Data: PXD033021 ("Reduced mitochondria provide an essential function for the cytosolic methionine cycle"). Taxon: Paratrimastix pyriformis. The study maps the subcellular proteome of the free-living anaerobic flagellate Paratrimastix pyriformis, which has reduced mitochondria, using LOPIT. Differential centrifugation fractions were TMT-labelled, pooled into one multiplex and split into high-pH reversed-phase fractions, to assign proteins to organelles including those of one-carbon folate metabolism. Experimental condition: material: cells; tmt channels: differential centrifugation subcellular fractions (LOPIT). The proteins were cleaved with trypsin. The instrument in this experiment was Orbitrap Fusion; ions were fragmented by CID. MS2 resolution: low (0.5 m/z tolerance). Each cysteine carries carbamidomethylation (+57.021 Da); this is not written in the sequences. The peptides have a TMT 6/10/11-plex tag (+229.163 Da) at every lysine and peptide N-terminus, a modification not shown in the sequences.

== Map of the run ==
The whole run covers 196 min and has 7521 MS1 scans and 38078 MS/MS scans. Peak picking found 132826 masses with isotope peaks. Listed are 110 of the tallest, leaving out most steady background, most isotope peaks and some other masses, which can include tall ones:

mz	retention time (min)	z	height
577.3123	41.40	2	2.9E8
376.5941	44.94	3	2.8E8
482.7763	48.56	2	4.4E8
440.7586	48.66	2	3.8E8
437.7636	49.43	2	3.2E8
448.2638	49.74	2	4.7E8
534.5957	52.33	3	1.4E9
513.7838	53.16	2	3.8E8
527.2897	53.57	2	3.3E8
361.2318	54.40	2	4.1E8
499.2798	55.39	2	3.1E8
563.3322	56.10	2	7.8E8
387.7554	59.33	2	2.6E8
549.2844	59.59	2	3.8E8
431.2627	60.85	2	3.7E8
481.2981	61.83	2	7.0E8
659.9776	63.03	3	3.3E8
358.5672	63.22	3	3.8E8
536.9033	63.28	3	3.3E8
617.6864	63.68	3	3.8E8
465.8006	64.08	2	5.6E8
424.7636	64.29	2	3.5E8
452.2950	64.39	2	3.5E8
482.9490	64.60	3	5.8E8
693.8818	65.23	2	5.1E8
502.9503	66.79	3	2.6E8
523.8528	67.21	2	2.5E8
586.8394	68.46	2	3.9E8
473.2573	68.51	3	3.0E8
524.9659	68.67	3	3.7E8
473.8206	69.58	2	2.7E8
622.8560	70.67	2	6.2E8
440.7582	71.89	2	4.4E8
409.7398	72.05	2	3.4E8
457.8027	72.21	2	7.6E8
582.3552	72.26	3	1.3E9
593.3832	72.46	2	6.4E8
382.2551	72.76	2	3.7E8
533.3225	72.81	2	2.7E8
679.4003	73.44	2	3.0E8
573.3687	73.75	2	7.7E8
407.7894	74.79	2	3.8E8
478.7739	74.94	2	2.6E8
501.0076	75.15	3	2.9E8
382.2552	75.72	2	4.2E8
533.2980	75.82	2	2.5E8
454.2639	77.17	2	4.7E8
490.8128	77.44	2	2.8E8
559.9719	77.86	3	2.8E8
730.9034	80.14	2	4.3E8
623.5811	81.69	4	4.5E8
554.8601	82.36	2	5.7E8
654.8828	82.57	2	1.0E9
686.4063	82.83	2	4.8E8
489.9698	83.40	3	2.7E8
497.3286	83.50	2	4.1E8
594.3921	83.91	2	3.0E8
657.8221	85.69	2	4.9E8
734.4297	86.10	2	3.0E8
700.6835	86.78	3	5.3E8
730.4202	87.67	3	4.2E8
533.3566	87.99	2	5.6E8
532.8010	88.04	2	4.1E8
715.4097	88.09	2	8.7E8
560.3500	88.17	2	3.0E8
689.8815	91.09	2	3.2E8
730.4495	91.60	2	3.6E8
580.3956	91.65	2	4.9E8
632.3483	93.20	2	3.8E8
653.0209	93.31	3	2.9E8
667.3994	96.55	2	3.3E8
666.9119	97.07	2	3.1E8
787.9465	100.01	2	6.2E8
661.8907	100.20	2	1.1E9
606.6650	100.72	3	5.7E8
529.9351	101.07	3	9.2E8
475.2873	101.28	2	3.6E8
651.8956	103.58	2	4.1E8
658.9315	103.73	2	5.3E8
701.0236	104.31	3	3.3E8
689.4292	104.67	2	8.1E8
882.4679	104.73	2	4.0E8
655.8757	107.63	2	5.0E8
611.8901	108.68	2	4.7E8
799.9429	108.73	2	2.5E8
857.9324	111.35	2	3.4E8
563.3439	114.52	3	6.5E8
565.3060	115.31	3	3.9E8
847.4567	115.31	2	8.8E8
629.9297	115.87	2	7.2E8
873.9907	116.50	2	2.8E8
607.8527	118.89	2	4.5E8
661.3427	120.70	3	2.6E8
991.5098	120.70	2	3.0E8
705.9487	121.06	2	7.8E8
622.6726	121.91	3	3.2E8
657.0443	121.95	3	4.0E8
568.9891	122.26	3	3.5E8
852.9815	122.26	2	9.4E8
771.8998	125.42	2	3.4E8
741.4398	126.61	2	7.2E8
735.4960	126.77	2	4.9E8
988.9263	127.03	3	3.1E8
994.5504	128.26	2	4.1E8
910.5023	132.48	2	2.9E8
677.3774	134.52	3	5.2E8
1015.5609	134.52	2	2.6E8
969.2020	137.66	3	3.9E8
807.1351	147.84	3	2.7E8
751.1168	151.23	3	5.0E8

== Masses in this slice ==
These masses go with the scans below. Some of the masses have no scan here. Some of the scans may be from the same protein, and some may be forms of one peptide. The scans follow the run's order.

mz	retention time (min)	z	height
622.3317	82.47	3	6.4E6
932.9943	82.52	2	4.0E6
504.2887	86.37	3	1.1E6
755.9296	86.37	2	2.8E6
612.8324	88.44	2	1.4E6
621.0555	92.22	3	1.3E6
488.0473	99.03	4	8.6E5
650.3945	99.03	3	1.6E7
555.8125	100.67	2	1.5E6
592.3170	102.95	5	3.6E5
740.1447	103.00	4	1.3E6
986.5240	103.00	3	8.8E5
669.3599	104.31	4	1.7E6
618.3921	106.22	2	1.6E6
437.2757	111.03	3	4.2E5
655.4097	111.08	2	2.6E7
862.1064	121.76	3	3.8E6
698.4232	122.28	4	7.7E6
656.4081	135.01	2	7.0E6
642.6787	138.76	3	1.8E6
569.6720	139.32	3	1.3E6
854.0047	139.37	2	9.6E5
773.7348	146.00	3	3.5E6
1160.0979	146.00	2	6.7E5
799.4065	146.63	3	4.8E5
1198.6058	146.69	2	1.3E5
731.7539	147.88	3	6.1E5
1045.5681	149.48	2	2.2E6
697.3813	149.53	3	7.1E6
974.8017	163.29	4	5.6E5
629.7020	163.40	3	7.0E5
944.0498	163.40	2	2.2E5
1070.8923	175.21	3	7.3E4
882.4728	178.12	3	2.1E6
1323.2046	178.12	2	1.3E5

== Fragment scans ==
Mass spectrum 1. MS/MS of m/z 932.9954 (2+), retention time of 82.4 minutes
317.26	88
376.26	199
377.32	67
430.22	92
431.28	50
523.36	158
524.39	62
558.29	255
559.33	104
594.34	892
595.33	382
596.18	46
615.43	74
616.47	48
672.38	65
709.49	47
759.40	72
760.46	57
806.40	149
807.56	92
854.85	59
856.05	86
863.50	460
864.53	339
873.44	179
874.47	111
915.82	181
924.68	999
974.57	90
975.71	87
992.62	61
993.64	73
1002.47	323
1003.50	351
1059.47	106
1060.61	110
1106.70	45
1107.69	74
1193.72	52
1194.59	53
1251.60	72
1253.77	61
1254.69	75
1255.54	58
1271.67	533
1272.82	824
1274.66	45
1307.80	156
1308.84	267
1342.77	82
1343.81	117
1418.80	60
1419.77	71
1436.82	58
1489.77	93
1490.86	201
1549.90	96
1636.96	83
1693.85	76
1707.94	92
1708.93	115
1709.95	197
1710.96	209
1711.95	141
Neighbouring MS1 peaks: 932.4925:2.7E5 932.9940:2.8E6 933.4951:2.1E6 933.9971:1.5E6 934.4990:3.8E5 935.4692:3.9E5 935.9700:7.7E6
Top candidate: SLQGGSNEGPDAFK
Match probability: 0.99
Alternatives: none
Peaks accounted for:
317.26	88	b1
376.26	199	y1
377.32	67	y1 13C
430.22	92	b2
431.28	50	?
523.36	158	y2
524.39	62	y2 13C
558.29	255	b3
559.33	104	b3 13C
594.34	892	y3
595.33	382	y3 13C
596.18	46	?
615.43	74	b4
616.47	48	?
672.38	65	b5
709.49	47	?
759.40	72	b6
760.46	57	?
806.40	149	y5
807.56	92	y5 13C
854.85	59	?
856.05	86	?
863.50	460	y6
864.53	339	?
873.44	179	b7
874.47	111	b7 13C
915.82	181	?
924.68	999	?
974.57	90	y7-H2O or a8
975.71	87	?
992.62	61	y7
993.64	73	?
1002.47	323	b8
1003.50	351	?
1059.47	106	b9
1060.61	110	?
1106.70	45	?
1107.69	74	?
1193.72	52	y9
1194.59	53	?
1251.60	72	?
1253.77	61	?
1254.69	75	b11-NH3
1255.54	58	b11-NH3 13C
1271.67	533	b11
1272.82	824	?
1274.66	45	?
1307.80	156	y11
1308.84	267	?
1342.77	82	b12
1343.81	117	?
1418.80	60	y12-NH3
1419.77	71	?
1436.82	58	?
1489.77	93	b13
1490.86	201	?
1549.90	96	?
1636.96	83	?
1693.85	76	?
1707.94	92	?
1708.93	115	?
1709.95	197	?
1710.96	209	?
1711.95	141	?

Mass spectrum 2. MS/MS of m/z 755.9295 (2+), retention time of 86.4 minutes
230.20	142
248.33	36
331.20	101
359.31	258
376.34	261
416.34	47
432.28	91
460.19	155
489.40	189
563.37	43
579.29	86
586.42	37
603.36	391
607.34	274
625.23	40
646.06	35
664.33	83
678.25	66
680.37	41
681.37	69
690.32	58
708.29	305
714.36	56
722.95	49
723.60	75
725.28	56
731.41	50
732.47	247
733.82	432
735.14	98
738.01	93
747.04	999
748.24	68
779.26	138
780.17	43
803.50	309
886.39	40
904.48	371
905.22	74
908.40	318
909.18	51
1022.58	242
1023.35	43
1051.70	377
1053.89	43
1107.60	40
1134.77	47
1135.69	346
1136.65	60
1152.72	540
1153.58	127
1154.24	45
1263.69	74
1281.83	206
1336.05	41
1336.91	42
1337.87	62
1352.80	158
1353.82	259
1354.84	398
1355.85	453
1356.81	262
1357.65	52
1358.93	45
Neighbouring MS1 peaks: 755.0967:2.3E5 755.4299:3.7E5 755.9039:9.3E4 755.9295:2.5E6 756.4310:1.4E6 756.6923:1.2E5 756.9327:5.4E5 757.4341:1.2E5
Top candidate: ETFTAENLK
Match probability: 0.99
Alternatives: none
Peaks accounted for:
230.20	142	?
248.33	36	?
331.20	101	a1
359.31	258	b1
376.34	261	y1
416.34	47	?
432.28	91	a2
460.19	155	b2
489.40	189	y2
563.37	43	?
579.29	86	a3
586.42	37	y3-NH3
603.36	391	y3
607.34	274	b3
625.23	40	?
646.06	35	?
664.33	83	?
678.25	66	?
680.37	41	a4
681.37	69	?
690.32	58	b4-H2O
708.29	305	b4
714.36	56	y4-H2O
722.95	49	?
723.60	75	?
725.28	56	?
731.41	50	?
732.47	247	y4
733.82	432	?
735.14	98	?
738.01	93	?
747.04	999	precursor-H2O 2+
748.24	68	?
779.26	138	b5
780.17	43	b5 13C
803.50	309	y5
886.39	40	y6-H2O
904.48	371	y6
905.22	74	?
908.40	318	b6
909.18	51	?
1022.58	242	b7
1023.35	43	?
1051.70	377	y7
1053.89	43	?
1107.60	40	a8
1134.77	47	y8-H2O
1135.69	346	b8
1136.65	60	b8 13C
1152.72	540	y8
1153.58	127	y8 13C
1154.24	45	?
1263.69	74	?
1281.83	206	?
1336.05	41	?
1336.91	42	?
1337.87	62	?
1352.80	158	?
1353.82	259	?
1354.84	398	?
1355.85	453	?
1356.81	262	?
1357.65	52	?
1358.93	45	?

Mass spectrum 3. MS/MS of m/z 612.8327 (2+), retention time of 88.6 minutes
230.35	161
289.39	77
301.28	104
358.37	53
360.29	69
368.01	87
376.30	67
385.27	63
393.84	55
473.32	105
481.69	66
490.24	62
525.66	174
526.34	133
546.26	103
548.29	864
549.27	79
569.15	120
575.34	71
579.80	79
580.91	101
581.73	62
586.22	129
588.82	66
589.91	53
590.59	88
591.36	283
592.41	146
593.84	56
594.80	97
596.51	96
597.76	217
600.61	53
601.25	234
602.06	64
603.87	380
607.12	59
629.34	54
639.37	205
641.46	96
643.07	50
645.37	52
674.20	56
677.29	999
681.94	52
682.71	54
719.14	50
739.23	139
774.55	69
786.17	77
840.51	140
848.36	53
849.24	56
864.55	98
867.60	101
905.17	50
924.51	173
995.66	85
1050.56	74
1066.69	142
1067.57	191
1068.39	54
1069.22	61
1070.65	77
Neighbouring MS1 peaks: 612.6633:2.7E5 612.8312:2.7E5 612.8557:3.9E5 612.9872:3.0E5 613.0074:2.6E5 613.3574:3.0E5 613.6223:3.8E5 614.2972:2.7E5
Top candidate: FNADYPLR
Match probability: 0.60
Alternatives: none
Peaks accounted for:
230.35	161	?
289.39	77	?
301.28	104	?
358.37	53	?
360.29	69	?
368.01	87	y6 2+ or y3-NH3
376.30	67	?
385.27	63	y3
393.84	55	?
473.32	105	b2-H2O
481.69	66	?
490.24	62	?
525.66	174	?
526.34	133	?
546.26	103	?
548.29	864	y4
549.27	79	y4 13C
569.15	120	?
575.34	71	?
579.80	79	?
580.91	101	?
581.73	62	?
586.22	129	?
588.82	66	?
589.91	53	?
590.59	88	?
591.36	283	?
592.41	146	?
593.84	56	?
594.80	97	?
596.51	96	?
597.76	217	?
600.61	53	?
601.25	234	?
602.06	64	?
603.87	380	precursor-H2O 2+
607.12	59	?
629.34	54	?
639.37	205	?
641.46	96	?
643.07	50	?
645.37	52	y5-H2O
674.20	56	?
677.29	999	b4
681.94	52	?
682.71	54	?
719.14	50	?
739.23	139	?
774.55	69	?
786.17	77	?
840.51	140	b5
848.36	53	y7
849.24	56	?
864.55	98	?
867.60	101	?
905.17	50	?
924.51	173	?
995.66	85	?
1050.56	74	b7
1066.69	142	?
1067.57	191	?
1068.39	54	?
1069.22	61	?
1070.65	77	?

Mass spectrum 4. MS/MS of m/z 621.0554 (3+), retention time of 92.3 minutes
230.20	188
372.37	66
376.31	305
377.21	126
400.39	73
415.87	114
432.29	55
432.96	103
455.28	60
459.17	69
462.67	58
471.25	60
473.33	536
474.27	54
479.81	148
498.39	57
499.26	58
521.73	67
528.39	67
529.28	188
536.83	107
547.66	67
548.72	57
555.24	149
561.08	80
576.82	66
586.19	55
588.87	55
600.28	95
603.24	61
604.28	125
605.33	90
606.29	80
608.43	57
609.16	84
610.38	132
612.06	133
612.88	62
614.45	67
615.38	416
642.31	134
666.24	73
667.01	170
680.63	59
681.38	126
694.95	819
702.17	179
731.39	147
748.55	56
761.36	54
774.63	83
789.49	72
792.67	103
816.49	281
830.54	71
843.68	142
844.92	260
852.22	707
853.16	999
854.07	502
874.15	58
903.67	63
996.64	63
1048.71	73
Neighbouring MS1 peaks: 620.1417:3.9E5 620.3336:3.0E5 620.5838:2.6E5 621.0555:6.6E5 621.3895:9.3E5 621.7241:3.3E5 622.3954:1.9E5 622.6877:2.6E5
Top candidate: GIELFNQKPK
Match probability: 0.99
Alternatives: none
Peaks accounted for:
230.20	188	?
372.37	66	a2
376.31	305	y1
377.21	126	?
400.39	73	b2
415.87	114	y3 2+
432.29	55	?
432.96	103	?
455.28	60	y2-H2O
459.17	69	?
462.67	58	?
471.25	60	?
473.33	536	y2
474.27	54	y2 13C
479.81	148	y4 2+
498.39	57	?
499.26	58	?
521.73	67	?
528.39	67	?
529.28	188	b3
536.83	107	y5 2+
547.66	67	?
548.72	57	?
555.24	149	?
561.08	80	?
576.82	66	?
586.19	55	?
588.87	55	?
600.28	95	?
603.24	61	?
604.28	125	?
605.33	90	?
606.29	80	?
608.43	57	?
609.16	84	?
610.38	132	y6 2+
612.06	133	?
612.88	62	?
614.45	67	?
615.38	416	precursor-H2O 3+
642.31	134	b4
666.24	73	?
667.01	170	y7 2+
680.63	59	?
681.38	126	?
694.95	819	b8 2+
702.17	179	?
731.39	147	y8 2+
748.55	56	?
761.36	54	?
774.63	83	?
789.49	72	b5
792.67	103	?
816.49	281	?
830.54	71	y3
843.68	142	?
844.92	260	?
852.22	707	?
853.16	999	?
854.07	502	?
874.15	58	?
903.67	63	b6
996.64	63	?
1048.71	73	?

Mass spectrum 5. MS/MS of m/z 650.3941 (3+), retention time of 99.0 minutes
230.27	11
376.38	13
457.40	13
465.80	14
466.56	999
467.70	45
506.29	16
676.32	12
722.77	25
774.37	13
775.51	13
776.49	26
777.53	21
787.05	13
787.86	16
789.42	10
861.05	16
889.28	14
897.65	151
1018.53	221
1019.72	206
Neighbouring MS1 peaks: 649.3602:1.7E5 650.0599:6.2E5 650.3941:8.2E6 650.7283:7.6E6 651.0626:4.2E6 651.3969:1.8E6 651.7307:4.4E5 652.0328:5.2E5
Top candidate: FEGILNDPTKK
Match probability: 0.99
Alternatives: none
Peaks accounted for:
230.27	11	?
376.38	13	?
457.40	13	?
465.80	14	?
466.56	999	y4 2+
467.70	45	?
506.29	16	b2
676.32	12	?
722.77	25	y9 2+
774.37	13	?
775.51	13	?
776.49	26	?
777.53	21	?
787.05	13	?
787.86	16	?
789.42	10	b5
861.05	16	?
889.28	14	?
897.65	151	?
1018.53	221	b7
1019.72	206	?

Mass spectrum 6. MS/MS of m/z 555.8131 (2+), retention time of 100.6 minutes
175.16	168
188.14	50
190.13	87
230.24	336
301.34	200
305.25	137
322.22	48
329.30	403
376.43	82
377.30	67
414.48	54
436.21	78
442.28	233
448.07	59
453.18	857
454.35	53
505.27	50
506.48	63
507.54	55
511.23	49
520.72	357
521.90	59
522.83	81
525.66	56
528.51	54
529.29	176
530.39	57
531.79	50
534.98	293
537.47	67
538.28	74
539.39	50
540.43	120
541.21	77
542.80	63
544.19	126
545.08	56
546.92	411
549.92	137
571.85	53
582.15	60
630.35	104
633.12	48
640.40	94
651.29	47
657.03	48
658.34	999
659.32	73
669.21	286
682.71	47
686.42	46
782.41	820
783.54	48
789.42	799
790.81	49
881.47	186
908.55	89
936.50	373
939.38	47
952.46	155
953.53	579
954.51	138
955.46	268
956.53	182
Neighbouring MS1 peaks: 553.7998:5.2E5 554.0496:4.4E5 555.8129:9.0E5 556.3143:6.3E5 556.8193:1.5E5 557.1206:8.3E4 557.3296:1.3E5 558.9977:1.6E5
Top candidate: VISEMFR
Match probability: 0.99
Alternatives: none
Peaks accounted for:
175.16	168	y1
188.14	50	?
190.13	87	?
230.24	336	?
301.34	200	a1
305.25	137	?
322.22	48	y2
329.30	403	b1
376.43	82	?
377.30	67	?
414.48	54	?
436.21	78	y3-NH3
442.28	233	b2
448.07	59	?
453.18	857	y3
454.35	53	y3 13C
505.27	50	?
506.48	63	?
507.54	55	?
511.23	49	b3-H2O
520.72	357	?
521.90	59	?
522.83	81	?
525.66	56	?
528.51	54	?
529.29	176	b3
530.39	57	b3 13C
531.79	50	?
534.98	293	?
537.47	67	?
538.28	74	?
539.39	50	?
540.43	120	?
541.21	77	?
542.80	63	?
544.19	126	?
545.08	56	?
546.92	411	precursor-H2O 2+
549.92	137	?
571.85	53	?
582.15	60	y4
630.35	104	a4
633.12	48	?
640.40	94	b4-H2O
651.29	47	y5-H2O
657.03	48	?
658.34	999	b4
659.32	73	b4 13C
669.21	286	y5
682.71	47	?
686.42	46	?
782.41	820	y6
783.54	48	y6 13C
789.42	799	b5
790.81	49	?
881.47	186	?
908.55	89	?
936.50	373	b6
939.38	47	?
952.46	155	?
953.53	579	?
954.51	138	?
955.46	268	?
956.53	182	?

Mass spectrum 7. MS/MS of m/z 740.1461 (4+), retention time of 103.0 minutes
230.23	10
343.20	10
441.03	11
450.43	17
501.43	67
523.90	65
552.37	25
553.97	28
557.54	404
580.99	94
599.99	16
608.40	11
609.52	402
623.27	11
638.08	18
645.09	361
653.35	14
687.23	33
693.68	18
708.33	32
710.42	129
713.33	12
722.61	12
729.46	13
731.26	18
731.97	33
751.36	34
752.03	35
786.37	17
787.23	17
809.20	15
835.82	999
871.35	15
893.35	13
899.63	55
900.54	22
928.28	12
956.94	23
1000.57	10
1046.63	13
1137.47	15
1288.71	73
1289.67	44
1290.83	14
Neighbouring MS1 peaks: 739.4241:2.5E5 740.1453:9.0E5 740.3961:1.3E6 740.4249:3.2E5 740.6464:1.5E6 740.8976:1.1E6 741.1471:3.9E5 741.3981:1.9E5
Top candidate: NVDDLLM[Oxidation]GGGAPAPVAQPEAPAHAGK
Match probability: 0.99
Alternatives: none
Peaks accounted for:
230.23	10	?
343.20	10	?
441.03	11	?
450.43	17	?
501.43	67	y13 3+
523.90	65	b7 2+
552.37	25	b8 2+
553.97	28	y9 2+
557.54	404	y15 3+
580.99	94	b9 2+ or y16 3+
599.99	16	?
608.40	11	?
609.52	402	b10 2+
623.27	11	?
638.08	18	?
645.09	361	b11 2+
653.35	14	?
687.23	33	y20 3+
693.68	18	?
708.33	32	?
710.42	129	?
713.33	12	?
722.61	12	?
729.46	13	?
731.26	18	?
731.97	33	?
751.36	34	y13 2+
752.03	35	?
786.37	17	?
787.23	17	?
809.20	15	?
835.82	999	y15 2+
871.35	15	?
893.35	13	?
899.63	55	?
900.54	22	?
928.28	12	?
956.94	23	y19 2+
1000.57	10	?
1046.63	13	?
1137.47	15	?
1288.71	73	?
1289.67	44	?
1290.83	14	?

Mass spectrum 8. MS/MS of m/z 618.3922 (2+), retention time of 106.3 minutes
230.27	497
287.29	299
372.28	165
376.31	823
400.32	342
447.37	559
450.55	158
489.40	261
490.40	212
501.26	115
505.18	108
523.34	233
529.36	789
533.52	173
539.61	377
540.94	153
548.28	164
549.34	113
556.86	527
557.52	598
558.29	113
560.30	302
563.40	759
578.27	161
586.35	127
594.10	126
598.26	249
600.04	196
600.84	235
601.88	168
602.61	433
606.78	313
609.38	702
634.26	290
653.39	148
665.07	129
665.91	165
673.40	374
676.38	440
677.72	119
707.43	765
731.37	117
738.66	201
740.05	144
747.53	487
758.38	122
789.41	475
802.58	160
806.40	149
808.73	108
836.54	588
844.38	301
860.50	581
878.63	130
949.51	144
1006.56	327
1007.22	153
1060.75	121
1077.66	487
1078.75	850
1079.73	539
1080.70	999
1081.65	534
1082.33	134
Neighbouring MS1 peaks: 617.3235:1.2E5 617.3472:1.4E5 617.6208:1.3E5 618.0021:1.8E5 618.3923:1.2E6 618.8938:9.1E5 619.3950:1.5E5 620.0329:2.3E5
Top candidate: GIEFLAK
Match probability: 0.99
Alternatives: none
Peaks accounted for:
230.27	497	?
287.29	299	b1
372.28	165	a2
376.31	823	y1
400.32	342	b2
447.37	559	y2
450.55	158	?
489.40	261	?
490.40	212	?
501.26	115	a3
505.18	108	?
523.34	233	?
529.36	789	b3
533.52	173	?
539.61	377	?
540.94	153	?
548.28	164	?
549.34	113	?
556.86	527	?
557.52	598	?
558.29	113	?
560.30	302	y3
563.40	759	?
578.27	161	?
586.35	127	?
594.10	126	?
598.26	249	?
600.04	196	?
600.84	235	?
601.88	168	?
602.61	433	?
606.78	313	?
609.38	702	precursor-H2O 2+
634.26	290	?
653.39	148	?
665.07	129	?
665.91	165	?
673.40	374	?
676.38	440	b4
677.72	119	?
707.43	765	y4
731.37	117	?
738.66	201	?
740.05	144	?
747.53	487	?
758.38	122	?
789.41	475	b5
802.58	160	?
806.40	149	?
808.73	108	?
836.54	588	y5
844.38	301	?
860.50	581	b6
878.63	130	?
949.51	144	y6
1006.56	327	?
1007.22	153	?
1060.75	121	?
1077.66	487	?
1078.75	850	?
1079.73	539	?
1080.70	999	?
1081.65	534	?
1082.33	134	?

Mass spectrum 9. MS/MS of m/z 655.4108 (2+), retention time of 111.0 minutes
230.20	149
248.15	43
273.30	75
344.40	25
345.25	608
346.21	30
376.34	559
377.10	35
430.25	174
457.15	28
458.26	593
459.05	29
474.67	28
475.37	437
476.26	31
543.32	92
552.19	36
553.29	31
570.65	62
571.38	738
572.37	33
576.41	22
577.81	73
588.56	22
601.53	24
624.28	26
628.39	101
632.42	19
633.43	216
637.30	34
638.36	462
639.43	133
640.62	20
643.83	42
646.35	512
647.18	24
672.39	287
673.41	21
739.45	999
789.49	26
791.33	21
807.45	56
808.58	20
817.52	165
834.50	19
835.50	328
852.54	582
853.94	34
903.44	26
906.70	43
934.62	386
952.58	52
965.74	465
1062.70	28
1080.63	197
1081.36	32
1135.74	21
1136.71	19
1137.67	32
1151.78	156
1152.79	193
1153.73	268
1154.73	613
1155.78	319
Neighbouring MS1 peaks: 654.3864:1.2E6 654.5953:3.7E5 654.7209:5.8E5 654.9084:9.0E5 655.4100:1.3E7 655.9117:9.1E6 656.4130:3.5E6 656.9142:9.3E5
Top candidate: DLLTYVK
Match probability: 0.99
Alternatives: none
Peaks accounted for:
230.20	149	?
248.15	43	?
273.30	75	?
344.40	25	?
345.25	608	b1
346.21	30	?
376.34	559	y1
377.10	35	?
430.25	174	a2
457.15	28	?
458.26	593	b2
459.05	29	?
474.67	28	?
475.37	437	y2
476.26	31	y2 13C
543.32	92	a3
552.19	36	?
553.29	31	?
570.65	62	?
571.38	738	b3
572.37	33	b3 13C
576.41	22	?
577.81	73	?
588.56	22	?
601.53	24	?
624.28	26	?
628.39	101	?
632.42	19	?
633.43	216	?
637.30	34	?
638.36	462	y3
639.43	133	y3 13C
640.62	20	?
643.83	42	?
646.35	512	precursor-H2O 2+
647.18	24	?
672.39	287	b4
673.41	21	b4 13C
739.45	999	y4
789.49	26	?
791.33	21	?
807.45	56	a5
808.58	20	?
817.52	165	b5-H2O
834.50	19	y5-H2O
835.50	328	b5
852.54	582	y5
853.94	34	?
903.44	26	?
906.70	43	?
934.62	386	b6
952.58	52	?
965.74	465	y6
1062.70	28	?
1080.63	197	?
1081.36	32	?
1135.74	21	?
1136.71	19	?
1137.67	32	?
1151.78	156	?
1152.79	193	?
1153.73	268	?
1154.73	613	?
1155.78	319	?

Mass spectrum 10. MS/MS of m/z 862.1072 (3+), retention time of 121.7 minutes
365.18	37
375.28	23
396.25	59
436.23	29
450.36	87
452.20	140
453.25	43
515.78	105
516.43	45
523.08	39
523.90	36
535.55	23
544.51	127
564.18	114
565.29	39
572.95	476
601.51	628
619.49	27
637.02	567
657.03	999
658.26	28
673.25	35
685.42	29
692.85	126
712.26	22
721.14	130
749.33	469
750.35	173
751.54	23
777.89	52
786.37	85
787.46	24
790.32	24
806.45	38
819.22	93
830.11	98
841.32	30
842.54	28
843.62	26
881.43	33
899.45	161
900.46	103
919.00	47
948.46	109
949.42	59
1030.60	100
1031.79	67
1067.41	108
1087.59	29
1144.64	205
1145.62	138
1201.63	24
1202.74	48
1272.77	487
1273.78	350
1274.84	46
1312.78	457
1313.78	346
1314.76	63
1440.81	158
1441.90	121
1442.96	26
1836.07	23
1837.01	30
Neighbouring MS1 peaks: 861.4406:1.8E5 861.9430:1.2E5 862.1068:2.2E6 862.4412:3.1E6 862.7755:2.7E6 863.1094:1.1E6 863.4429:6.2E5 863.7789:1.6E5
Top candidate: NVDDLLMGGGAPAPVAQPEAPAHAG
Match probability: 0.99
Alternatives: none
Peaks accounted for:
365.18	37	?
375.28	23	y8 2+
396.25	59	?
436.23	29	?
450.36	87	b6 2+
452.20	140	y5
453.25	43	y5 13C
515.78	105	?
516.43	45	?
523.08	39	?
523.90	36	?
535.55	23	?
544.51	127	b8 2+
564.18	114	?
565.29	39	?
572.95	476	y12 2+
601.51	628	b10 2+
619.49	27	?
637.02	567	b11 2+
657.03	999	y14 2+
658.26	28	?
673.25	35	b4
685.42	29	b12 2+
692.85	126	y15 2+
712.26	22	?
721.14	130	y16 2+ or b13 2+
749.33	469	y8 or y17 2+
750.35	173	?
751.54	23	?
777.89	52	y18 2+
786.37	85	b5
787.46	24	b5 13C
790.32	24	?
806.45	38	?
819.22	93	b15 2+
830.11	98	?
841.32	30	?
842.54	28	?
843.62	26	?
881.43	33	?
899.45	161	b6
900.46	103	b6 13C
919.00	47	?
948.46	109	y10
949.42	59	y10 13C
1030.60	100	b7
1031.79	67	?
1067.41	108	b20 2+
1087.59	29	b8
1144.64	205	y12 or b9
1145.62	138	?
1201.63	24	b10
1202.74	48	?
1272.77	487	b11
1273.78	350	b11 13C
1274.84	46	?
1312.78	457	y14
1313.78	346	y14 13C
1314.76	63	?
1440.81	158	y16 or b13
1441.90	121	?
1442.96	26	?
1836.07	23	b17
1837.01	30	b17 13C

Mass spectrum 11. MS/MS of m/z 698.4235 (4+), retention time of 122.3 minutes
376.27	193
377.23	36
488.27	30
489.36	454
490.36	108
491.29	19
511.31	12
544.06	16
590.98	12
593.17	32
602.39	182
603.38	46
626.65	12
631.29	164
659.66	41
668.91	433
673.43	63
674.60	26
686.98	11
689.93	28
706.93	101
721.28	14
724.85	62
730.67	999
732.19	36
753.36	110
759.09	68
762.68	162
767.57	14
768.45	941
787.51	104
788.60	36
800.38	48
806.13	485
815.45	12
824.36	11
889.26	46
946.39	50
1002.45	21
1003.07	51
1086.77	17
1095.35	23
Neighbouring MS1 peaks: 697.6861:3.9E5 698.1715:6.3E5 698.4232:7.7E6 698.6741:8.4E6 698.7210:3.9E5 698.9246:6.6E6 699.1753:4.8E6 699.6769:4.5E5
Top candidate: ILHDDKAPISVENINAILK
Match probability: 0.99
Alternatives: none
Peaks accounted for:
376.27	193	y1
377.23	36	y1 13C
488.27	30	?
489.36	454	y2
490.36	108	y2 13C
491.29	19	?
511.31	12	?
544.06	16	?
590.98	12	?
593.17	32	?
602.39	182	y3
603.38	46	y3 13C
626.65	12	?
631.29	164	b13 3+
659.66	41	?
668.91	433	b14 3+
673.43	63	y4
674.60	26	y4 13C
686.98	11	?
689.93	28	?
706.93	101	b15 3+
721.28	14	?
724.85	62	?
730.67	999	b16 3+
732.19	36	?
753.36	110	?
759.09	68	?
762.68	162	?
767.57	14	?
768.45	941	b17 3+
787.51	104	y5
788.60	36	y5 13C
800.38	48	?
806.13	485	y13 2+
815.45	12	?
824.36	11	?
889.26	46	b12 2+
946.39	50	?
1002.45	21	?
1003.07	51	b14 2+
1086.77	17	?
1095.35	23	b16 2+

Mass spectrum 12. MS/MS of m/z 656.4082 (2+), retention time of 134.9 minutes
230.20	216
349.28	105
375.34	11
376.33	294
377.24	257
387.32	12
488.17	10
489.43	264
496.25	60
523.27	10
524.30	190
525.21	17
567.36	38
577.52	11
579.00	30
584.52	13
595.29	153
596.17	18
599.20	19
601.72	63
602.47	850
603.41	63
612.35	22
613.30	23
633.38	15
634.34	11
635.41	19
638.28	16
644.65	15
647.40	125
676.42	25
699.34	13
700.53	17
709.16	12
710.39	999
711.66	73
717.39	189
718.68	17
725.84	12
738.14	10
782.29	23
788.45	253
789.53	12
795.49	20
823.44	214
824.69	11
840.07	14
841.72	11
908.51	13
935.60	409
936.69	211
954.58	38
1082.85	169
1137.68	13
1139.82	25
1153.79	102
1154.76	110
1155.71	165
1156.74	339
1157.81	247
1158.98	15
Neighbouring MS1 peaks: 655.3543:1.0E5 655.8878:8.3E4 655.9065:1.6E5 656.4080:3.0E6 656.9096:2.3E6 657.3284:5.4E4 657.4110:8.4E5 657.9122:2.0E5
Top candidate: FFADILK
Match probability: 0.99
Alternatives: none
Peaks accounted for:
230.20	216	?
349.28	105	a1
375.34	11	?
376.33	294	y1
377.24	257	b1
387.32	12	?
488.17	10	?
489.43	264	y2
496.25	60	a2
523.27	10	?
524.30	190	b2
525.21	17	b2 13C
567.36	38	a3
577.52	11	?
579.00	30	?
584.52	13	?
595.29	153	b3
596.17	18	b3 13C
599.20	19	?
601.72	63	?
602.47	850	y3
603.41	63	y3 13C
612.35	22	?
613.30	23	?
633.38	15	?
634.34	11	?
635.41	19	?
638.28	16	?
644.65	15	?
647.40	125	precursor-H2O 2+
676.42	25	?
699.34	13	?
700.53	17	?
709.16	12	?
710.39	999	b4
711.66	73	?
717.39	189	y4
718.68	17	?
725.84	12	?
738.14	10	?
782.29	23	?
788.45	253	y5
789.53	12	y5 13C
795.49	20	a5
823.44	214	b5
824.69	11	?
840.07	14	?
841.72	11	?
908.51	13	?
935.60	409	y6
936.69	211	y6 13C
954.58	38	?
1082.85	169	?
1137.68	13	?
1139.82	25	?
1153.79	102	?
1154.76	110	?
1155.71	165	?
1156.74	339	?
1157.81	247	?
1158.98	15	?

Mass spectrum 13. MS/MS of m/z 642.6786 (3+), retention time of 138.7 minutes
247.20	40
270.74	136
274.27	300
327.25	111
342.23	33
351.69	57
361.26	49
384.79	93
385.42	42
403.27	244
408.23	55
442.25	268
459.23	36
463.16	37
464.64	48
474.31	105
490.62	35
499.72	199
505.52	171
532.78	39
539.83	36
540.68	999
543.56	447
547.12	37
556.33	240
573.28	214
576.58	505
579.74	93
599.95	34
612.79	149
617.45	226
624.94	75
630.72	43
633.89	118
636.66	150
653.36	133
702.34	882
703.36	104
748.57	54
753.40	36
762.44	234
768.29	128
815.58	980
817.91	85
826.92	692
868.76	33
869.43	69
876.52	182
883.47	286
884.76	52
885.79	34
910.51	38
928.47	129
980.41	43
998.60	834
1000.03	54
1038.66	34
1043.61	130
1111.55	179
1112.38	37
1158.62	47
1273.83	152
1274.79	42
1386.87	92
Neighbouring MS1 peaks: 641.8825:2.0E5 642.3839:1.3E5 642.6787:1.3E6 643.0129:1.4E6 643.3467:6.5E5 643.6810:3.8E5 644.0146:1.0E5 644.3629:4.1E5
Top candidate: MLVELIDDDLHEVR
Match probability: 0.99
Alternatives: none
Peaks accounted for:
247.20	40	?
270.74	136	y4 2+
274.27	300	y2
327.25	111	y5 2+
342.23	33	?
351.69	57	?
361.26	49	b1
384.79	93	y6 2+
385.42	42	?
403.27	244	y3
408.23	55	?
442.25	268	y7 2+
459.23	36	?
463.16	37	?
464.64	48	?
474.31	105	b2
490.62	35	?
499.72	199	y8 2+
505.52	171	?
532.78	39	?
539.83	36	?
540.68	999	y4
543.56	447	?
547.12	37	?
556.33	240	y9 2+
573.28	214	b3
576.58	505	?
579.74	93	b8 2+
599.95	34	?
612.79	149	y10 2+
617.45	226	?
624.94	75	?
630.72	43	?
633.89	118	?
636.66	150	?
653.36	133	y5
702.34	882	b4
703.36	104	b4 13C
748.57	54	?
753.40	36	b11-H2O 2+
762.44	234	b11 2+
768.29	128	y6
815.58	980	b5
817.91	85	b12-H2O 2+
826.92	692	b12 2+
868.76	33	?
869.43	69	?
876.52	182	b13 2+
883.47	286	y7
884.76	52	?
885.79	34	?
910.51	38	b6-H2O
928.47	129	b6
980.41	43	y8-H2O
998.60	834	y8
1000.03	54	?
1038.66	34	?
1043.61	130	b7
1111.55	179	y9
1112.38	37	y9 13C
1158.62	47	b8
1273.83	152	b9
1274.79	42	b9 13C
1386.87	92	b10

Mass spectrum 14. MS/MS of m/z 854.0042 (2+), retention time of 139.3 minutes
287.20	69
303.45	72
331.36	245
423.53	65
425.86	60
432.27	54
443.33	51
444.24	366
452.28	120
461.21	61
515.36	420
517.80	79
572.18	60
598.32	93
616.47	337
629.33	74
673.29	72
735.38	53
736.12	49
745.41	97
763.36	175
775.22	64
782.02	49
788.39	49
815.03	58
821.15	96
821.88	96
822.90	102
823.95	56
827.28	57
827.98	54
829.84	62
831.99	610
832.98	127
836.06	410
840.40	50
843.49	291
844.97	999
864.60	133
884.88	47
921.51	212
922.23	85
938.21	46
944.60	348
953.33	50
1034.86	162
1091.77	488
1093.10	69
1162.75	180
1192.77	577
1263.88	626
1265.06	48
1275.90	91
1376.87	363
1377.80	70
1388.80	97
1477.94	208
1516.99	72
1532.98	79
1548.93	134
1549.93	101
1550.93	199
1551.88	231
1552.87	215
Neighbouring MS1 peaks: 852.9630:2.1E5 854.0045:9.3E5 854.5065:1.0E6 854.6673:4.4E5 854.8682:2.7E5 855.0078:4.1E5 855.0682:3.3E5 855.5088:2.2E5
Top candidate: TLATFTGLQLLGSR
Match probability: 0.99
Alternatives: none
Peaks accounted for:
287.20	69	?
303.45	72	a1
331.36	245	b1
423.53	65	?
425.86	60	?
432.27	54	y4
443.33	51	?
444.24	366	b2
452.28	120	?
461.21	61	?
515.36	420	b3
517.80	79	?
572.18	60	?
598.32	93	b4-H2O
616.47	337	b4
629.33	74	?
673.29	72	y6
735.38	53	?
736.12	49	?
745.41	97	b5-H2O
763.36	175	b5
775.22	64	?
782.02	49	?
788.39	49	?
815.03	58	?
821.15	96	?
821.88	96	?
822.90	102	?
823.95	56	?
827.28	57	?
827.98	54	?
829.84	62	?
831.99	610	?
832.98	127	?
836.06	410	?
840.40	50	?
843.49	291	y8
844.97	999	precursor-H2O 2+
864.60	133	b6
884.88	47	?
921.51	212	b7
922.23	85	?
938.21	46	?
944.60	348	y9
953.33	50	?
1034.86	162	b8
1091.77	488	y10
1093.10	69	?
1162.75	180	b9
1192.77	577	y11
1263.88	626	y12
1265.06	48	y12 13C
1275.90	91	b10
1376.87	363	y13
1377.80	70	y13 13C
1388.80	97	b11
1477.94	208	?
1516.99	72	?
1532.98	79	b13
1548.93	134	?
1549.93	101	?
1550.93	199	?
1551.88	231	?
1552.87	215	?

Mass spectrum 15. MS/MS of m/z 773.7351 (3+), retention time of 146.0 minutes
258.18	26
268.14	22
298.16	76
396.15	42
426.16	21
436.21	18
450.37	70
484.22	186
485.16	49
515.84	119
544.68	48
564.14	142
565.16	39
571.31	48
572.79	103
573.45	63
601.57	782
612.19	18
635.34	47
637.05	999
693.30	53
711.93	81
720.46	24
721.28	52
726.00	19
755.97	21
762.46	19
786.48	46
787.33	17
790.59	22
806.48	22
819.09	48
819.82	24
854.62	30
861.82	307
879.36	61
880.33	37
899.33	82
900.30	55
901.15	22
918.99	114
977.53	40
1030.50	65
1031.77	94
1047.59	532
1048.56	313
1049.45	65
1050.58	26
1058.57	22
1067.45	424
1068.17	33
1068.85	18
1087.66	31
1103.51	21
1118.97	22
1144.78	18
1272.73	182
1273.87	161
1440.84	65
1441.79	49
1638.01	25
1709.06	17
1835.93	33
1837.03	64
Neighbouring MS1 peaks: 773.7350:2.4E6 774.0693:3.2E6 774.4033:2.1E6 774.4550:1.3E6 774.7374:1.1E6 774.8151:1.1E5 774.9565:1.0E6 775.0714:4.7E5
Compared with scan 10, this peptide measures about 265.12 Da lighter. The peaks in common include scan 10's b7, b8, b10 2+, b11, b11 2+, b15 2+, b17 and b20 2+. Moved by the same mass: scan 10's y14 to 1047.59 (y11 here).
Top candidate: NVDDLLMGGGAPAPVAQPEAPA
Match probability: 0.99
Alternatives: none
Peaks accounted for:
258.18	26	y3
268.14	22	?
298.16	76	?
396.15	42	?
426.16	21	b2-NH3
436.21	18	?
450.37	70	?
484.22	186	y5
485.16	49	y5 13C
515.84	119	b7 2+
544.68	48	?
564.14	142	?
565.16	39	?
571.31	48	?
572.79	103	b9 2+
573.45	63	?
601.57	782	b10 2+
612.19	18	y6
635.34	47	?
637.05	999	b11 2+
693.30	53	?
711.93	81	b13-H2O 2+
720.46	24	?
721.28	52	?
726.00	19	?
755.97	21	?
762.46	19	?
786.48	46	b5
787.33	17	b5 13C
790.59	22	?
806.48	22	?
819.09	48	b15 2+
819.82	24	?
854.62	30	b16 2+
861.82	307	?
879.36	61	y9
880.33	37	y9 13C
899.33	82	b6
900.30	55	b6 13C
901.15	22	?
918.99	114	?
977.53	40	?
1030.50	65	b7
1031.77	94	b19 2+
1047.59	532	y11
1048.56	313	y11 13C
1049.45	65	?
1050.58	26	?
1058.57	22	?
1067.45	424	b20 2+
1068.17	33	?
1068.85	18	?
1087.66	31	b8
1103.51	21	?
1118.97	22	?
1144.78	18	?
1272.73	182	b11
1273.87	161	b11 13C
1440.84	65	b13
1441.79	49	b13 13C
1638.01	25	?
1709.06	17	?
1835.93	33	b17
1837.03	64	?

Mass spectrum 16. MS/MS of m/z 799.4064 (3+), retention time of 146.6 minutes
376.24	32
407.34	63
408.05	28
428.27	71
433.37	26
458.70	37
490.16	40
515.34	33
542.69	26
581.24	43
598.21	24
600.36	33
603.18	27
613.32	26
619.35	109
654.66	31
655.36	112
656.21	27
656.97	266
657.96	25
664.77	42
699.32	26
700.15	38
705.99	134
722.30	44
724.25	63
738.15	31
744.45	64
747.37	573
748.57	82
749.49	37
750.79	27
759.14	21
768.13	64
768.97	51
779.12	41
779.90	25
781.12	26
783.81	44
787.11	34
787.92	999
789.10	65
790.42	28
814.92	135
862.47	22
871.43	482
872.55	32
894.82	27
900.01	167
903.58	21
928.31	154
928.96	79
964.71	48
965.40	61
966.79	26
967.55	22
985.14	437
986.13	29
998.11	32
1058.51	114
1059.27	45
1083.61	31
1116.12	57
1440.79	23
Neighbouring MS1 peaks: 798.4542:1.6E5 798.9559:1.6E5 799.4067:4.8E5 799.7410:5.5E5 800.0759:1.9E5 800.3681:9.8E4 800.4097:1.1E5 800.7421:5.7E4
Top candidate: KEEAPAEDDGGALGGLFDF
Match probability: 0.99
Alternatives: none
Peaks accounted for:
376.24	32	?
407.34	63	?
408.05	28	?
428.27	71	y3
433.37	26	?
458.70	37	?
490.16	40	?
515.34	33	?
542.69	26	?
581.24	43	?
598.21	24	y5
600.36	33	?
603.18	27	?
613.32	26	?
619.35	109	?
654.66	31	?
655.36	112	y6
656.21	27	y6 13C
656.97	266	?
657.96	25	?
664.77	42	?
699.32	26	?
700.15	38	?
705.99	134	?
722.30	44	?
724.25	63	?
738.15	31	?
744.45	64	?
747.37	573	?
748.57	82	?
749.49	37	?
750.79	27	?
759.14	21	?
768.13	64	?
768.97	51	?
779.12	41	?
779.90	25	?
781.12	26	?
783.81	44	?
787.11	34	?
787.92	999	?
789.10	65	?
790.42	28	?
814.92	135	b12 2+
862.47	22	?
871.43	482	b13 2+
872.55	32	?
894.82	27	?
900.01	167	b14 2+
903.58	21	?
928.31	154	b15 2+
928.96	79	?
964.71	48	?
965.40	61	?
966.79	26	?
967.55	22	?
985.14	437	b16 2+
986.13	29	?
998.11	32	?
1058.51	114	b17 2+
1059.27	45	?
1083.61	31	?
1116.12	57	b18 2+
1440.79	23	?

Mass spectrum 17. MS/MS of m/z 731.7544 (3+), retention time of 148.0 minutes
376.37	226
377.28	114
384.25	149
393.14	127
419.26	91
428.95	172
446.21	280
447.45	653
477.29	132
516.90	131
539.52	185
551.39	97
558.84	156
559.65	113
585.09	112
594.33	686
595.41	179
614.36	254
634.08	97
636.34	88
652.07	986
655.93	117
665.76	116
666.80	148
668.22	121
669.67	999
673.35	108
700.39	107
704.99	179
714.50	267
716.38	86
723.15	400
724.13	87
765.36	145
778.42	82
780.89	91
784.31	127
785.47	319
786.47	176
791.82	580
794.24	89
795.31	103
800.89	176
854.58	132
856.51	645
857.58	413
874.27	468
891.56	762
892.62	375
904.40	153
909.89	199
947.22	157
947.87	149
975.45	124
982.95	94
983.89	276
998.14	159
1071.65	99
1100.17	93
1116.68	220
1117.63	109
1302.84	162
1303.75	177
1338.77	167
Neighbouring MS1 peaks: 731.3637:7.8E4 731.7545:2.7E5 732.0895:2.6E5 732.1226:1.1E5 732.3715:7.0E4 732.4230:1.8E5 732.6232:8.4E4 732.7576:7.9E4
Top candidate: AANVTVAPYWPSLFAK
Match probability: 0.99
Alternatives: none
Peaks accounted for:
376.37	226	y1
377.28	114	?
384.25	149	?
393.14	127	?
419.26	91	?
428.95	172	?
446.21	280	?
447.45	653	y2
477.29	132	b8 2+
516.90	131	?
539.52	185	y7 2+
551.39	97	?
558.84	156	b9 2+
559.65	113	?
585.09	112	?
594.33	686	y3
595.41	179	y3 13C
614.36	254	?
634.08	97	?
636.34	88	?
652.07	986	b10 2+
655.93	117	?
665.76	116	?
666.80	148	?
668.22	121	?
669.67	999	y9 2+
673.35	108	?
700.39	107	b11 2+
704.99	179	y10 2+
714.50	267	?
716.38	86	?
723.15	400	?
724.13	87	?
765.36	145	?
778.42	82	?
780.89	91	?
784.31	127	?
785.47	319	b6
786.47	176	b6 13C
791.82	580	?
794.24	89	?
795.31	103	?
800.89	176	?
854.58	132	y13 2+
856.51	645	b7
857.58	413	b7 13C
874.27	468	b14 2+
891.56	762	y6
892.62	375	y6 13C
904.40	153	?
909.89	199	?
947.22	157	y15 2+
947.87	149	?
975.45	124	?
982.95	94	?
983.89	276	?
998.14	159	?
1071.65	99	?
1100.17	93	?
1116.68	220	b9
1117.63	109	b9 13C
1302.84	162	b10
1303.75	177	?
1338.77	167	?

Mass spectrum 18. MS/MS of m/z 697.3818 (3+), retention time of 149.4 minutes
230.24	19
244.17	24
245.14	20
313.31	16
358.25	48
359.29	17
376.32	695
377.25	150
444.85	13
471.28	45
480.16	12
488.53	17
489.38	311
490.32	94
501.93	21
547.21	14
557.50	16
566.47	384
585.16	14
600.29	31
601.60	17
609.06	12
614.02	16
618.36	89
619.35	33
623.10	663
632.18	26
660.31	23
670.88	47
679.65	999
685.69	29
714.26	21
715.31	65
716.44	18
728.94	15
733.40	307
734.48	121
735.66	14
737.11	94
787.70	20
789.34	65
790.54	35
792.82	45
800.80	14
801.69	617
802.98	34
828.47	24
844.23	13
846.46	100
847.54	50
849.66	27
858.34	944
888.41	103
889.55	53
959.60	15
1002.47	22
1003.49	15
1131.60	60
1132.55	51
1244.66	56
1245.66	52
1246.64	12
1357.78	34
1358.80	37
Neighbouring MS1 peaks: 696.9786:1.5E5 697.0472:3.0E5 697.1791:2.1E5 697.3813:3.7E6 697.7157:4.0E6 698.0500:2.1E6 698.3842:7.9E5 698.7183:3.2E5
Top candidate: SDDLEVNELIDELK
Match probability: 0.99
Alternatives: none
Peaks accounted for:
230.24	19	?
244.17	24	?
245.14	20	?
313.31	16	?
358.25	48	y1-H2O
359.29	17	y1-H2O 13C
376.32	695	y1
377.25	150	y1 13C
444.85	13	?
471.28	45	y2-H2O
480.16	12	?
488.53	17	?
489.38	311	y2
490.32	94	y2 13C
501.93	21	b7 2+
547.21	14	b3
557.50	16	?
566.47	384	b8 2+
585.16	14	?
600.29	31	y3-H2O
601.60	17	?
609.06	12	?
614.02	16	?
618.36	89	y3
619.35	33	y3 13C
623.10	663	b9 2+
632.18	26	?
660.31	23	b4
670.88	47	?
679.65	999	b10 2+
685.69	29	?
714.26	21	?
715.31	65	y4-H2O
716.44	18	y4-H2O 13C
728.94	15	?
733.40	307	y4
734.48	121	y4 13C
735.66	14	?
737.11	94	b11 2+
787.70	20	?
789.34	65	b5
790.54	35	b5 13C
792.82	45	?
800.80	14	?
801.69	617	b12 2+
802.98	34	?
828.47	24	y5-H2O
844.23	13	?
846.46	100	y5
847.54	50	y5 13C
849.66	27	?
858.34	944	b13 2+
888.41	103	b6
889.55	53	b6 13C
959.60	15	y6
1002.47	22	b7
1003.49	15	b7 13C
1131.60	60	b8
1132.55	51	b8 13C
1244.66	56	b9
1245.66	52	b9 13C
1246.64	12	?
1357.78	34	b10
1358.80	37	?

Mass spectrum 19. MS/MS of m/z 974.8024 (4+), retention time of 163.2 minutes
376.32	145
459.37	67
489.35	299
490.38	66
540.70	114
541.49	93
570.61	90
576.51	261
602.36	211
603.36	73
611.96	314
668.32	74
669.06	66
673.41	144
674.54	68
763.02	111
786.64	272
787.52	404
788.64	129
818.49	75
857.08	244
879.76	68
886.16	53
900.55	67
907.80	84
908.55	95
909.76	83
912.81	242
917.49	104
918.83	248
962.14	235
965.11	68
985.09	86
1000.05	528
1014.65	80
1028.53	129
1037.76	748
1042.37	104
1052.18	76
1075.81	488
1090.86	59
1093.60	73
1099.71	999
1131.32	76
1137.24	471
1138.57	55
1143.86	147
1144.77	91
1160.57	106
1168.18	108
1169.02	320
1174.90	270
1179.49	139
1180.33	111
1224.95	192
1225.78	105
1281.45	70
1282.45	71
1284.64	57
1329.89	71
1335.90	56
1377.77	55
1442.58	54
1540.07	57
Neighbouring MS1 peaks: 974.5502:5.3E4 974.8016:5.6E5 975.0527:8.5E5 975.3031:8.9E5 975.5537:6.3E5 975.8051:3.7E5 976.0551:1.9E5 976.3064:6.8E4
Relative to scan 11, this peptide measures about 1105.52 Da heavier. Recurring here: scan 11's y1, y2, y3, y4 and y5.
Top candidate: DELACVYAALILHDDKAPISVENINAILK
Match probability: 0.99
Alternatives: none
Peaks accounted for:
376.32	145	y1
459.37	67	?
489.35	299	y2
490.38	66	y2 13C
540.70	114	?
541.49	93	?
570.61	90	?
576.51	261	b8 2+
602.36	211	y3
603.36	73	y3 13C
611.96	314	b9 2+
668.32	74	?
669.06	66	?
673.41	144	y4
674.54	68	y4 13C
763.02	111	b16 3+
786.64	272	b17 3+
787.52	404	y5
788.64	129	y5 13C
818.49	75	b5
857.08	244	?
879.76	68	?
886.16	53	?
900.55	67	y6
907.80	84	b14 2+
908.55	95	?
909.76	83	?
912.81	242	?
917.49	104	b6
918.83	248	b21 3+
962.14	235	?
965.11	68	b15 2+
985.09	86	y14 2+
1000.05	528	?
1014.65	80	y7
1028.53	129	?
1037.76	748	?
1042.37	104	y15 2+
1052.18	76	?
1075.81	488	?
1090.86	59	y16-H2O 2+
1093.60	73	?
1099.71	999	y16 2+
1131.32	76	?
1137.24	471	?
1138.57	55	?
1143.86	147	b16 2+ or y8
1144.77	91	?
1160.57	106	?
1168.18	108	y17 2+
1169.02	320	?
1174.90	270	?
1179.49	139	b17 2+
1180.33	111	?
1224.95	192	y18 2+
1225.78	105	?
1281.45	70	y19 2+
1282.45	71	?
1284.64	57	?
1329.89	71	y10
1335.90	56	b10
1377.77	55	?
1442.58	54	?
1540.07	57	?

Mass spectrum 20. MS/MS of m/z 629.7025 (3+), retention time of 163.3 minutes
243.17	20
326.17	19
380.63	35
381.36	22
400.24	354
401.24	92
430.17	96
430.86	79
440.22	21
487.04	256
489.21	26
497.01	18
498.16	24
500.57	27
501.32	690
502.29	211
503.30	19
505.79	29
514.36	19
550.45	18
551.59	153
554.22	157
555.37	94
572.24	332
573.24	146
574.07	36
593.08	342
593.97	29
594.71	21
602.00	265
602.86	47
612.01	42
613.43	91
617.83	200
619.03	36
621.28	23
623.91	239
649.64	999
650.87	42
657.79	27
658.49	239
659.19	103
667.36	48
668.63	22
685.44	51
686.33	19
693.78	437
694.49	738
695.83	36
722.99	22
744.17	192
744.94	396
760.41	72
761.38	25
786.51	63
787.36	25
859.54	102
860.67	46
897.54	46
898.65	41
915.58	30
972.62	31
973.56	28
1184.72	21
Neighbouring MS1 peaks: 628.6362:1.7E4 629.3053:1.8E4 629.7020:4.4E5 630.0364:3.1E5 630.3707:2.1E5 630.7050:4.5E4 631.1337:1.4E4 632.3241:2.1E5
Top candidate: NAVVFVLETLATPQR
Match probability: 0.99
Alternatives: none
Peaks accounted for:
243.17	20	?
326.17	19	?
380.63	35	?
381.36	22	?
400.24	354	y3
401.24	92	y3 13C
430.17	96	?
430.86	79	?
440.22	21	?
487.04	256	b7 2+
489.21	26	?
497.01	18	?
498.16	24	?
500.57	27	?
501.32	690	y4
502.29	211	y4 13C
503.30	19	?
505.79	29	y9-H2O 2+
514.36	19	b3
550.45	18	?
551.59	153	b8 2+
554.22	157	?
555.37	94	?
572.24	332	y5
573.24	146	y5 13C
574.07	36	?
593.08	342	b9-H2O 2+
593.97	29	?
594.71	21	?
602.00	265	b9 2+
602.86	47	?
612.01	42	?
613.43	91	b4
617.83	200	?
619.03	36	?
621.28	23	?
623.91	239	precursor-H2O 3+
649.64	999	b10-H2O 2+
650.87	42	?
657.79	27	?
658.49	239	b10 2+
659.19	103	?
667.36	48	y6-H2O
668.63	22	?
685.44	51	y6
686.33	19	y6 13C
693.78	437	b11 2+
694.49	738	?
695.83	36	?
722.99	22	?
744.17	192	?
744.94	396	b12 2+
760.41	72	b5
761.38	25	b5 13C
786.51	63	y7
787.36	25	y7 13C
859.54	102	b6
860.67	46	b6 13C
897.54	46	y8-H2O
898.65	41	?
915.58	30	y8
972.62	31	b7
973.56	28	?
1184.72	21	b9-H2O

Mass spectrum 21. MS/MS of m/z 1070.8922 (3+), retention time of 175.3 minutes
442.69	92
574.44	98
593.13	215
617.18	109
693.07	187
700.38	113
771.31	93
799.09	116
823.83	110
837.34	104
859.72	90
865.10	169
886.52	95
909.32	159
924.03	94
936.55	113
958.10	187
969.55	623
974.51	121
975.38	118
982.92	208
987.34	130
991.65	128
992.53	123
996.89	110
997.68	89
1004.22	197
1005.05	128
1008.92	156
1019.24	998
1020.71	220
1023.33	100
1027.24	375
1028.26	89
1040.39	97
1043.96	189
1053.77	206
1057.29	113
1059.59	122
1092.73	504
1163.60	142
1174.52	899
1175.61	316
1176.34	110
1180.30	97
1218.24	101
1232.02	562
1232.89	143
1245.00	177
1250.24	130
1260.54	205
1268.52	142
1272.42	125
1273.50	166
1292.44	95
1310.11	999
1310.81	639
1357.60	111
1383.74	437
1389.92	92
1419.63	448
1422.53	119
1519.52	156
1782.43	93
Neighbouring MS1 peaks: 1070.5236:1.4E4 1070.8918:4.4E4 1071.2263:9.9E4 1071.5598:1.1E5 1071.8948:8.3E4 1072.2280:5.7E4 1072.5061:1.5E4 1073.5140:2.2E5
Top candidate: LVVCALPVFRPNDNIVFYDGVFAGQGN
Match probability: 0.90
Alternatives: none
Peaks accounted for:
442.69	92	?
574.44	98	?
593.13	215	y6
617.18	109	?
693.07	187	b10 2+
700.38	113	?
771.31	93	?
799.09	116	?
823.83	110	?
837.34	104	?
859.72	90	?
865.10	169	?
886.52	95	?
909.32	159	?
924.03	94	?
936.55	113	?
958.10	187	?
969.55	623	b15 2+
974.51	121	?
975.38	118	?
982.92	208	?
987.34	130	?
991.65	128	?
992.53	123	?
996.89	110	?
997.68	89	?
1004.22	197	?
1005.05	128	?
1008.92	156	?
1019.24	998	b16 2+
1020.71	220	?
1023.33	100	?
1027.24	375	y10
1028.26	89	y10 13C
1040.39	97	?
1043.96	189	?
1053.77	206	?
1057.29	113	?
1059.59	122	?
1092.73	504	b17 2+
1163.60	142	y21 2+
1174.52	899	y11
1175.61	316	y11 13C
1176.34	110	?
1180.30	97	?
1218.24	101	?
1232.02	562	b19 2+
1232.89	143	?
1245.00	177	?
1250.24	130	?
1260.54	205	b20 2+
1268.52	142	?
1272.42	125	?
1273.50	166	y12
1292.44	95	?
1310.11	999	b21 2+
1310.81	639	?
1357.60	111	?
1383.74	437	b22 2+
1389.92	92	?
1419.63	448	?
1422.53	119	?
1519.52	156	?
1782.43	93	?

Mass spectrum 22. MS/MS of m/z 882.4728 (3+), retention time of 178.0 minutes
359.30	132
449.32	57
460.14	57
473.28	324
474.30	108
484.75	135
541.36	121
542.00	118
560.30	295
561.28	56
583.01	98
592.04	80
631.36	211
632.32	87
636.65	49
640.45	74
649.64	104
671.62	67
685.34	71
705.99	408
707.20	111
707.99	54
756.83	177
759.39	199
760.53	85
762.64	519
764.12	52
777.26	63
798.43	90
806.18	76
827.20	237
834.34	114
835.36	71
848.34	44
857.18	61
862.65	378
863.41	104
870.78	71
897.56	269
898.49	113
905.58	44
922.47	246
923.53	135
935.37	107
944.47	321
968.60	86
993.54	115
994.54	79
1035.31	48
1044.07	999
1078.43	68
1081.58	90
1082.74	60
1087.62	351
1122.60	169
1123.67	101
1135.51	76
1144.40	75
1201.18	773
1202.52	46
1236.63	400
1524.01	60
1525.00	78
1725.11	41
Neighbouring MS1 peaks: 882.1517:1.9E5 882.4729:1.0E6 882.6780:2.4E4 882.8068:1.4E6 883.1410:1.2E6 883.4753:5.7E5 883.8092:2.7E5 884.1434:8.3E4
Top candidate: DDPQIVALTDLIEAYQASNIAR
Match probability: 0.99
Alternatives: none
Peaks accounted for:
359.30	132	y3
449.32	57	b6 2+
460.14	57	b2
473.28	324	y4
474.30	108	y4 13C
484.75	135	b7 2+
541.36	121	b8 2+
542.00	118	?
560.30	295	y5
561.28	56	y5 13C
583.01	98	?
592.04	80	b9 2+
631.36	211	y6
632.32	87	y6 13C
636.65	49	?
640.45	74	?
649.64	104	b10 2+
671.62	67	?
685.34	71	b4
705.99	408	b11 2+
707.20	111	?
707.99	54	?
756.83	177	?
759.39	199	y7
760.53	85	y7 13C
762.64	519	b12 2+
764.12	52	?
777.26	63	?
798.43	90	b5
806.18	76	?
827.20	237	b13 2+
834.34	114	?
835.36	71	?
848.34	44	?
857.18	61	?
862.65	378	b14 2+
863.41	104	?
870.78	71	?
897.56	269	b6
898.49	113	b6 13C
905.58	44	?
922.47	246	y8
923.53	135	y8 13C
935.37	107	?
944.47	321	b15 2+
968.60	86	b7
993.54	115	y9
994.54	79	y9 13C
1035.31	48	?
1044.07	999	?
1078.43	68	?
1081.58	90	b8
1082.74	60	b8 13C
1087.62	351	?
1122.60	169	y10
1123.67	101	y10 13C
1135.51	76	?
1144.40	75	?
1201.18	773	?
1202.52	46	?
1236.63	400	b21 2+
1524.01	60	b12
1525.00	78	?
1725.11	41	?

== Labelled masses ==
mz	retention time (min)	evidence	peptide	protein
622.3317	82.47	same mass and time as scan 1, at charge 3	SLQGGSNEGPDAFK	DNA mismatch repair protein MutS (A0ABQ8UV48)
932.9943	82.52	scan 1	SLQGGSNEGPDAFK	DNA mismatch repair protein MutS (A0ABQ8UV48)
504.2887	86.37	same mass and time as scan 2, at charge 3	ETFTAENLK	Brefeldin A-inhibited guanine nucleotide-exchange protein 2 (A0ABQ8UZJ6)
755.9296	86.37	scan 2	ETFTAENLK	Brefeldin A-inhibited guanine nucleotide-exchange protein 2 (A0ABQ8UZJ6)
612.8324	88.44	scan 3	FNADYPLR (uncertain)	Brefeldin A-inhibited guanine nucleotide-exchange protein 2 (A0ABQ8UZJ6), if the peptide is right
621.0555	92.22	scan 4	GIELFNQKPK	Brefeldin A-inhibited guanine nucleotide-exchange protein 2 (A0ABQ8UZJ6)
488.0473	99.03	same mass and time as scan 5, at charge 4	FEGILNDPTKK	COP9 signalosome complex subunit 2 (A0ABQ8UHK6)
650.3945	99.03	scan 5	FEGILNDPTKK	COP9 signalosome complex subunit 2 (A0ABQ8UHK6)
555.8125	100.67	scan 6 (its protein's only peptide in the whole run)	VISEMFR	Uncharacterized protein (A0ABQ8UIM9) (rests on one peptide)
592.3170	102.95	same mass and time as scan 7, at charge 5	NVDDLLM[Oxidation]GGGAPAPVAQPEAPAHAGK	60S acidic ribosomal protein P1 (A0ABQ8U5K9)
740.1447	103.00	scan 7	NVDDLLM[Oxidation]GGGAPAPVAQPEAPAHAGK	60S acidic ribosomal protein P1 (A0ABQ8U5K9)
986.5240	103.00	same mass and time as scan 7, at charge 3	NVDDLLM[Oxidation]GGGAPAPVAQPEAPAHAGK	60S acidic ribosomal protein P1 (A0ABQ8U5K9)
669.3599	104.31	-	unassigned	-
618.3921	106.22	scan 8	GIEFLAK	Brefeldin A-inhibited guanine nucleotide-exchange protein 2 (A0ABQ8UZJ6)
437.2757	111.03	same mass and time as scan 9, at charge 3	DLLTYVK	COP9 signalosome complex subunit 2 (A0ABQ8UHK6)
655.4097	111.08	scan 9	DLLTYVK	COP9 signalosome complex subunit 2 (A0ABQ8UHK6)
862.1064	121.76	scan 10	NVDDLLMGGGAPAPVAQPEAPAHAG	60S acidic ribosomal protein P1 (A0ABQ8U5K9)
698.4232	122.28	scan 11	ILHDDKAPISVENINAILK	60S acidic ribosomal protein P1 (A0ABQ8U5K9)
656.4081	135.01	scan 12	FFADILK	DNA mismatch repair protein MutS (A0ABQ8UV48)
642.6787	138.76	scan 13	MLVELIDDDLHEVR	Brefeldin A-inhibited guanine nucleotide-exchange protein 2 (A0ABQ8UZJ6)
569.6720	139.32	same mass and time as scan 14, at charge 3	TLATFTGLQLLGSR	Brefeldin A-inhibited guanine nucleotide-exchange protein 2 (A0ABQ8UZJ6)
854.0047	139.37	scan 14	TLATFTGLQLLGSR	Brefeldin A-inhibited guanine nucleotide-exchange protein 2 (A0ABQ8UZJ6)
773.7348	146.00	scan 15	NVDDLLMGGGAPAPVAQPEAPA	60S acidic ribosomal protein P1 (A0ABQ8U5K9)
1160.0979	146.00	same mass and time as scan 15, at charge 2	NVDDLLMGGGAPAPVAQPEAPA	60S acidic ribosomal protein P1 (A0ABQ8U5K9)
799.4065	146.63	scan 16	KEEAPAEDDGGALGGLFDF	60S acidic ribosomal protein P1 (A0ABQ8U5K9)
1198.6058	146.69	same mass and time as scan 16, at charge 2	KEEAPAEDDGGALGGLFDF	60S acidic ribosomal protein P1 (A0ABQ8U5K9)
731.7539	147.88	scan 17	AANVTVAPYWPSLFAK	60S acidic ribosomal protein P1 (A0ABQ8U5K9)
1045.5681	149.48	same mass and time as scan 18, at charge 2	SDDLEVNELIDELK	DNA mismatch repair protein MutS (A0ABQ8UV48)
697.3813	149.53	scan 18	SDDLEVNELIDELK	DNA mismatch repair protein MutS (A0ABQ8UV48)
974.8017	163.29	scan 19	DELACVYAALILHDDKAPISVENINAILK	60S acidic ribosomal protein P1 (A0ABQ8U5K9)
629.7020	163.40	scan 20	NAVVFVLETLATPQR	Brefeldin A-inhibited guanine nucleotide-exchange protein 2 (A0ABQ8UZJ6)
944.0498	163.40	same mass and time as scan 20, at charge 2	NAVVFVLETLATPQR	Brefeldin A-inhibited guanine nucleotide-exchange protein 2 (A0ABQ8UZJ6)
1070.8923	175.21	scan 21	LVVCALPVFRPNDNIVFYDGVFAGQGN	DNA mismatch repair protein MutS (A0ABQ8UV48)
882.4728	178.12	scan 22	DDPQIVALTDLIEAYQASNIAR	COP9 signalosome complex subunit 2 (A0ABQ8UHK6)
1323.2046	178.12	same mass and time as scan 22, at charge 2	DDPQIVALTDLIEAYQASNIAR	COP9 signalosome complex subunit 2 (A0ABQ8UHK6)

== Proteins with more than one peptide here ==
- Scans 1, 12, 18 and 21: 4 peptides of DNA mismatch repair protein MutS (PAPYR_760, A0ABQ8UV48). These scans cover residues 25-38, 163-176, 318-324 and 386-412 of its 585 residues.
- Scans 2, 4, 8, 13, 14 and 20: 6 peptides of Brefeldin A-inhibited guanine nucleotide-exchange protein 2 (PAPYR_459, A0ABQ8UZJ6). These scans cover residues 729-738, 740-746, 872-880, 1026-1039, 2131-2145 and 2194-2207 of its 3062 residues. Scan 3 may belong here too.
- Scans 5, 9 and 22: 3 peptides of COP9 signalosome complex subunit 2 (PAPYR_6561, A0ABQ8UHK6). These scans cover residues 249-255 and 459-491 of its 600 residues.
- Scans 7, 10, 11, 15, 16, 17 and 19: 7 peptides of 60S acidic ribosomal protein P1 (PAPYR_11748, A0ABQ8U5K9). These scans cover residues 5-49, 55-80 and 96-114 of its 114 residues.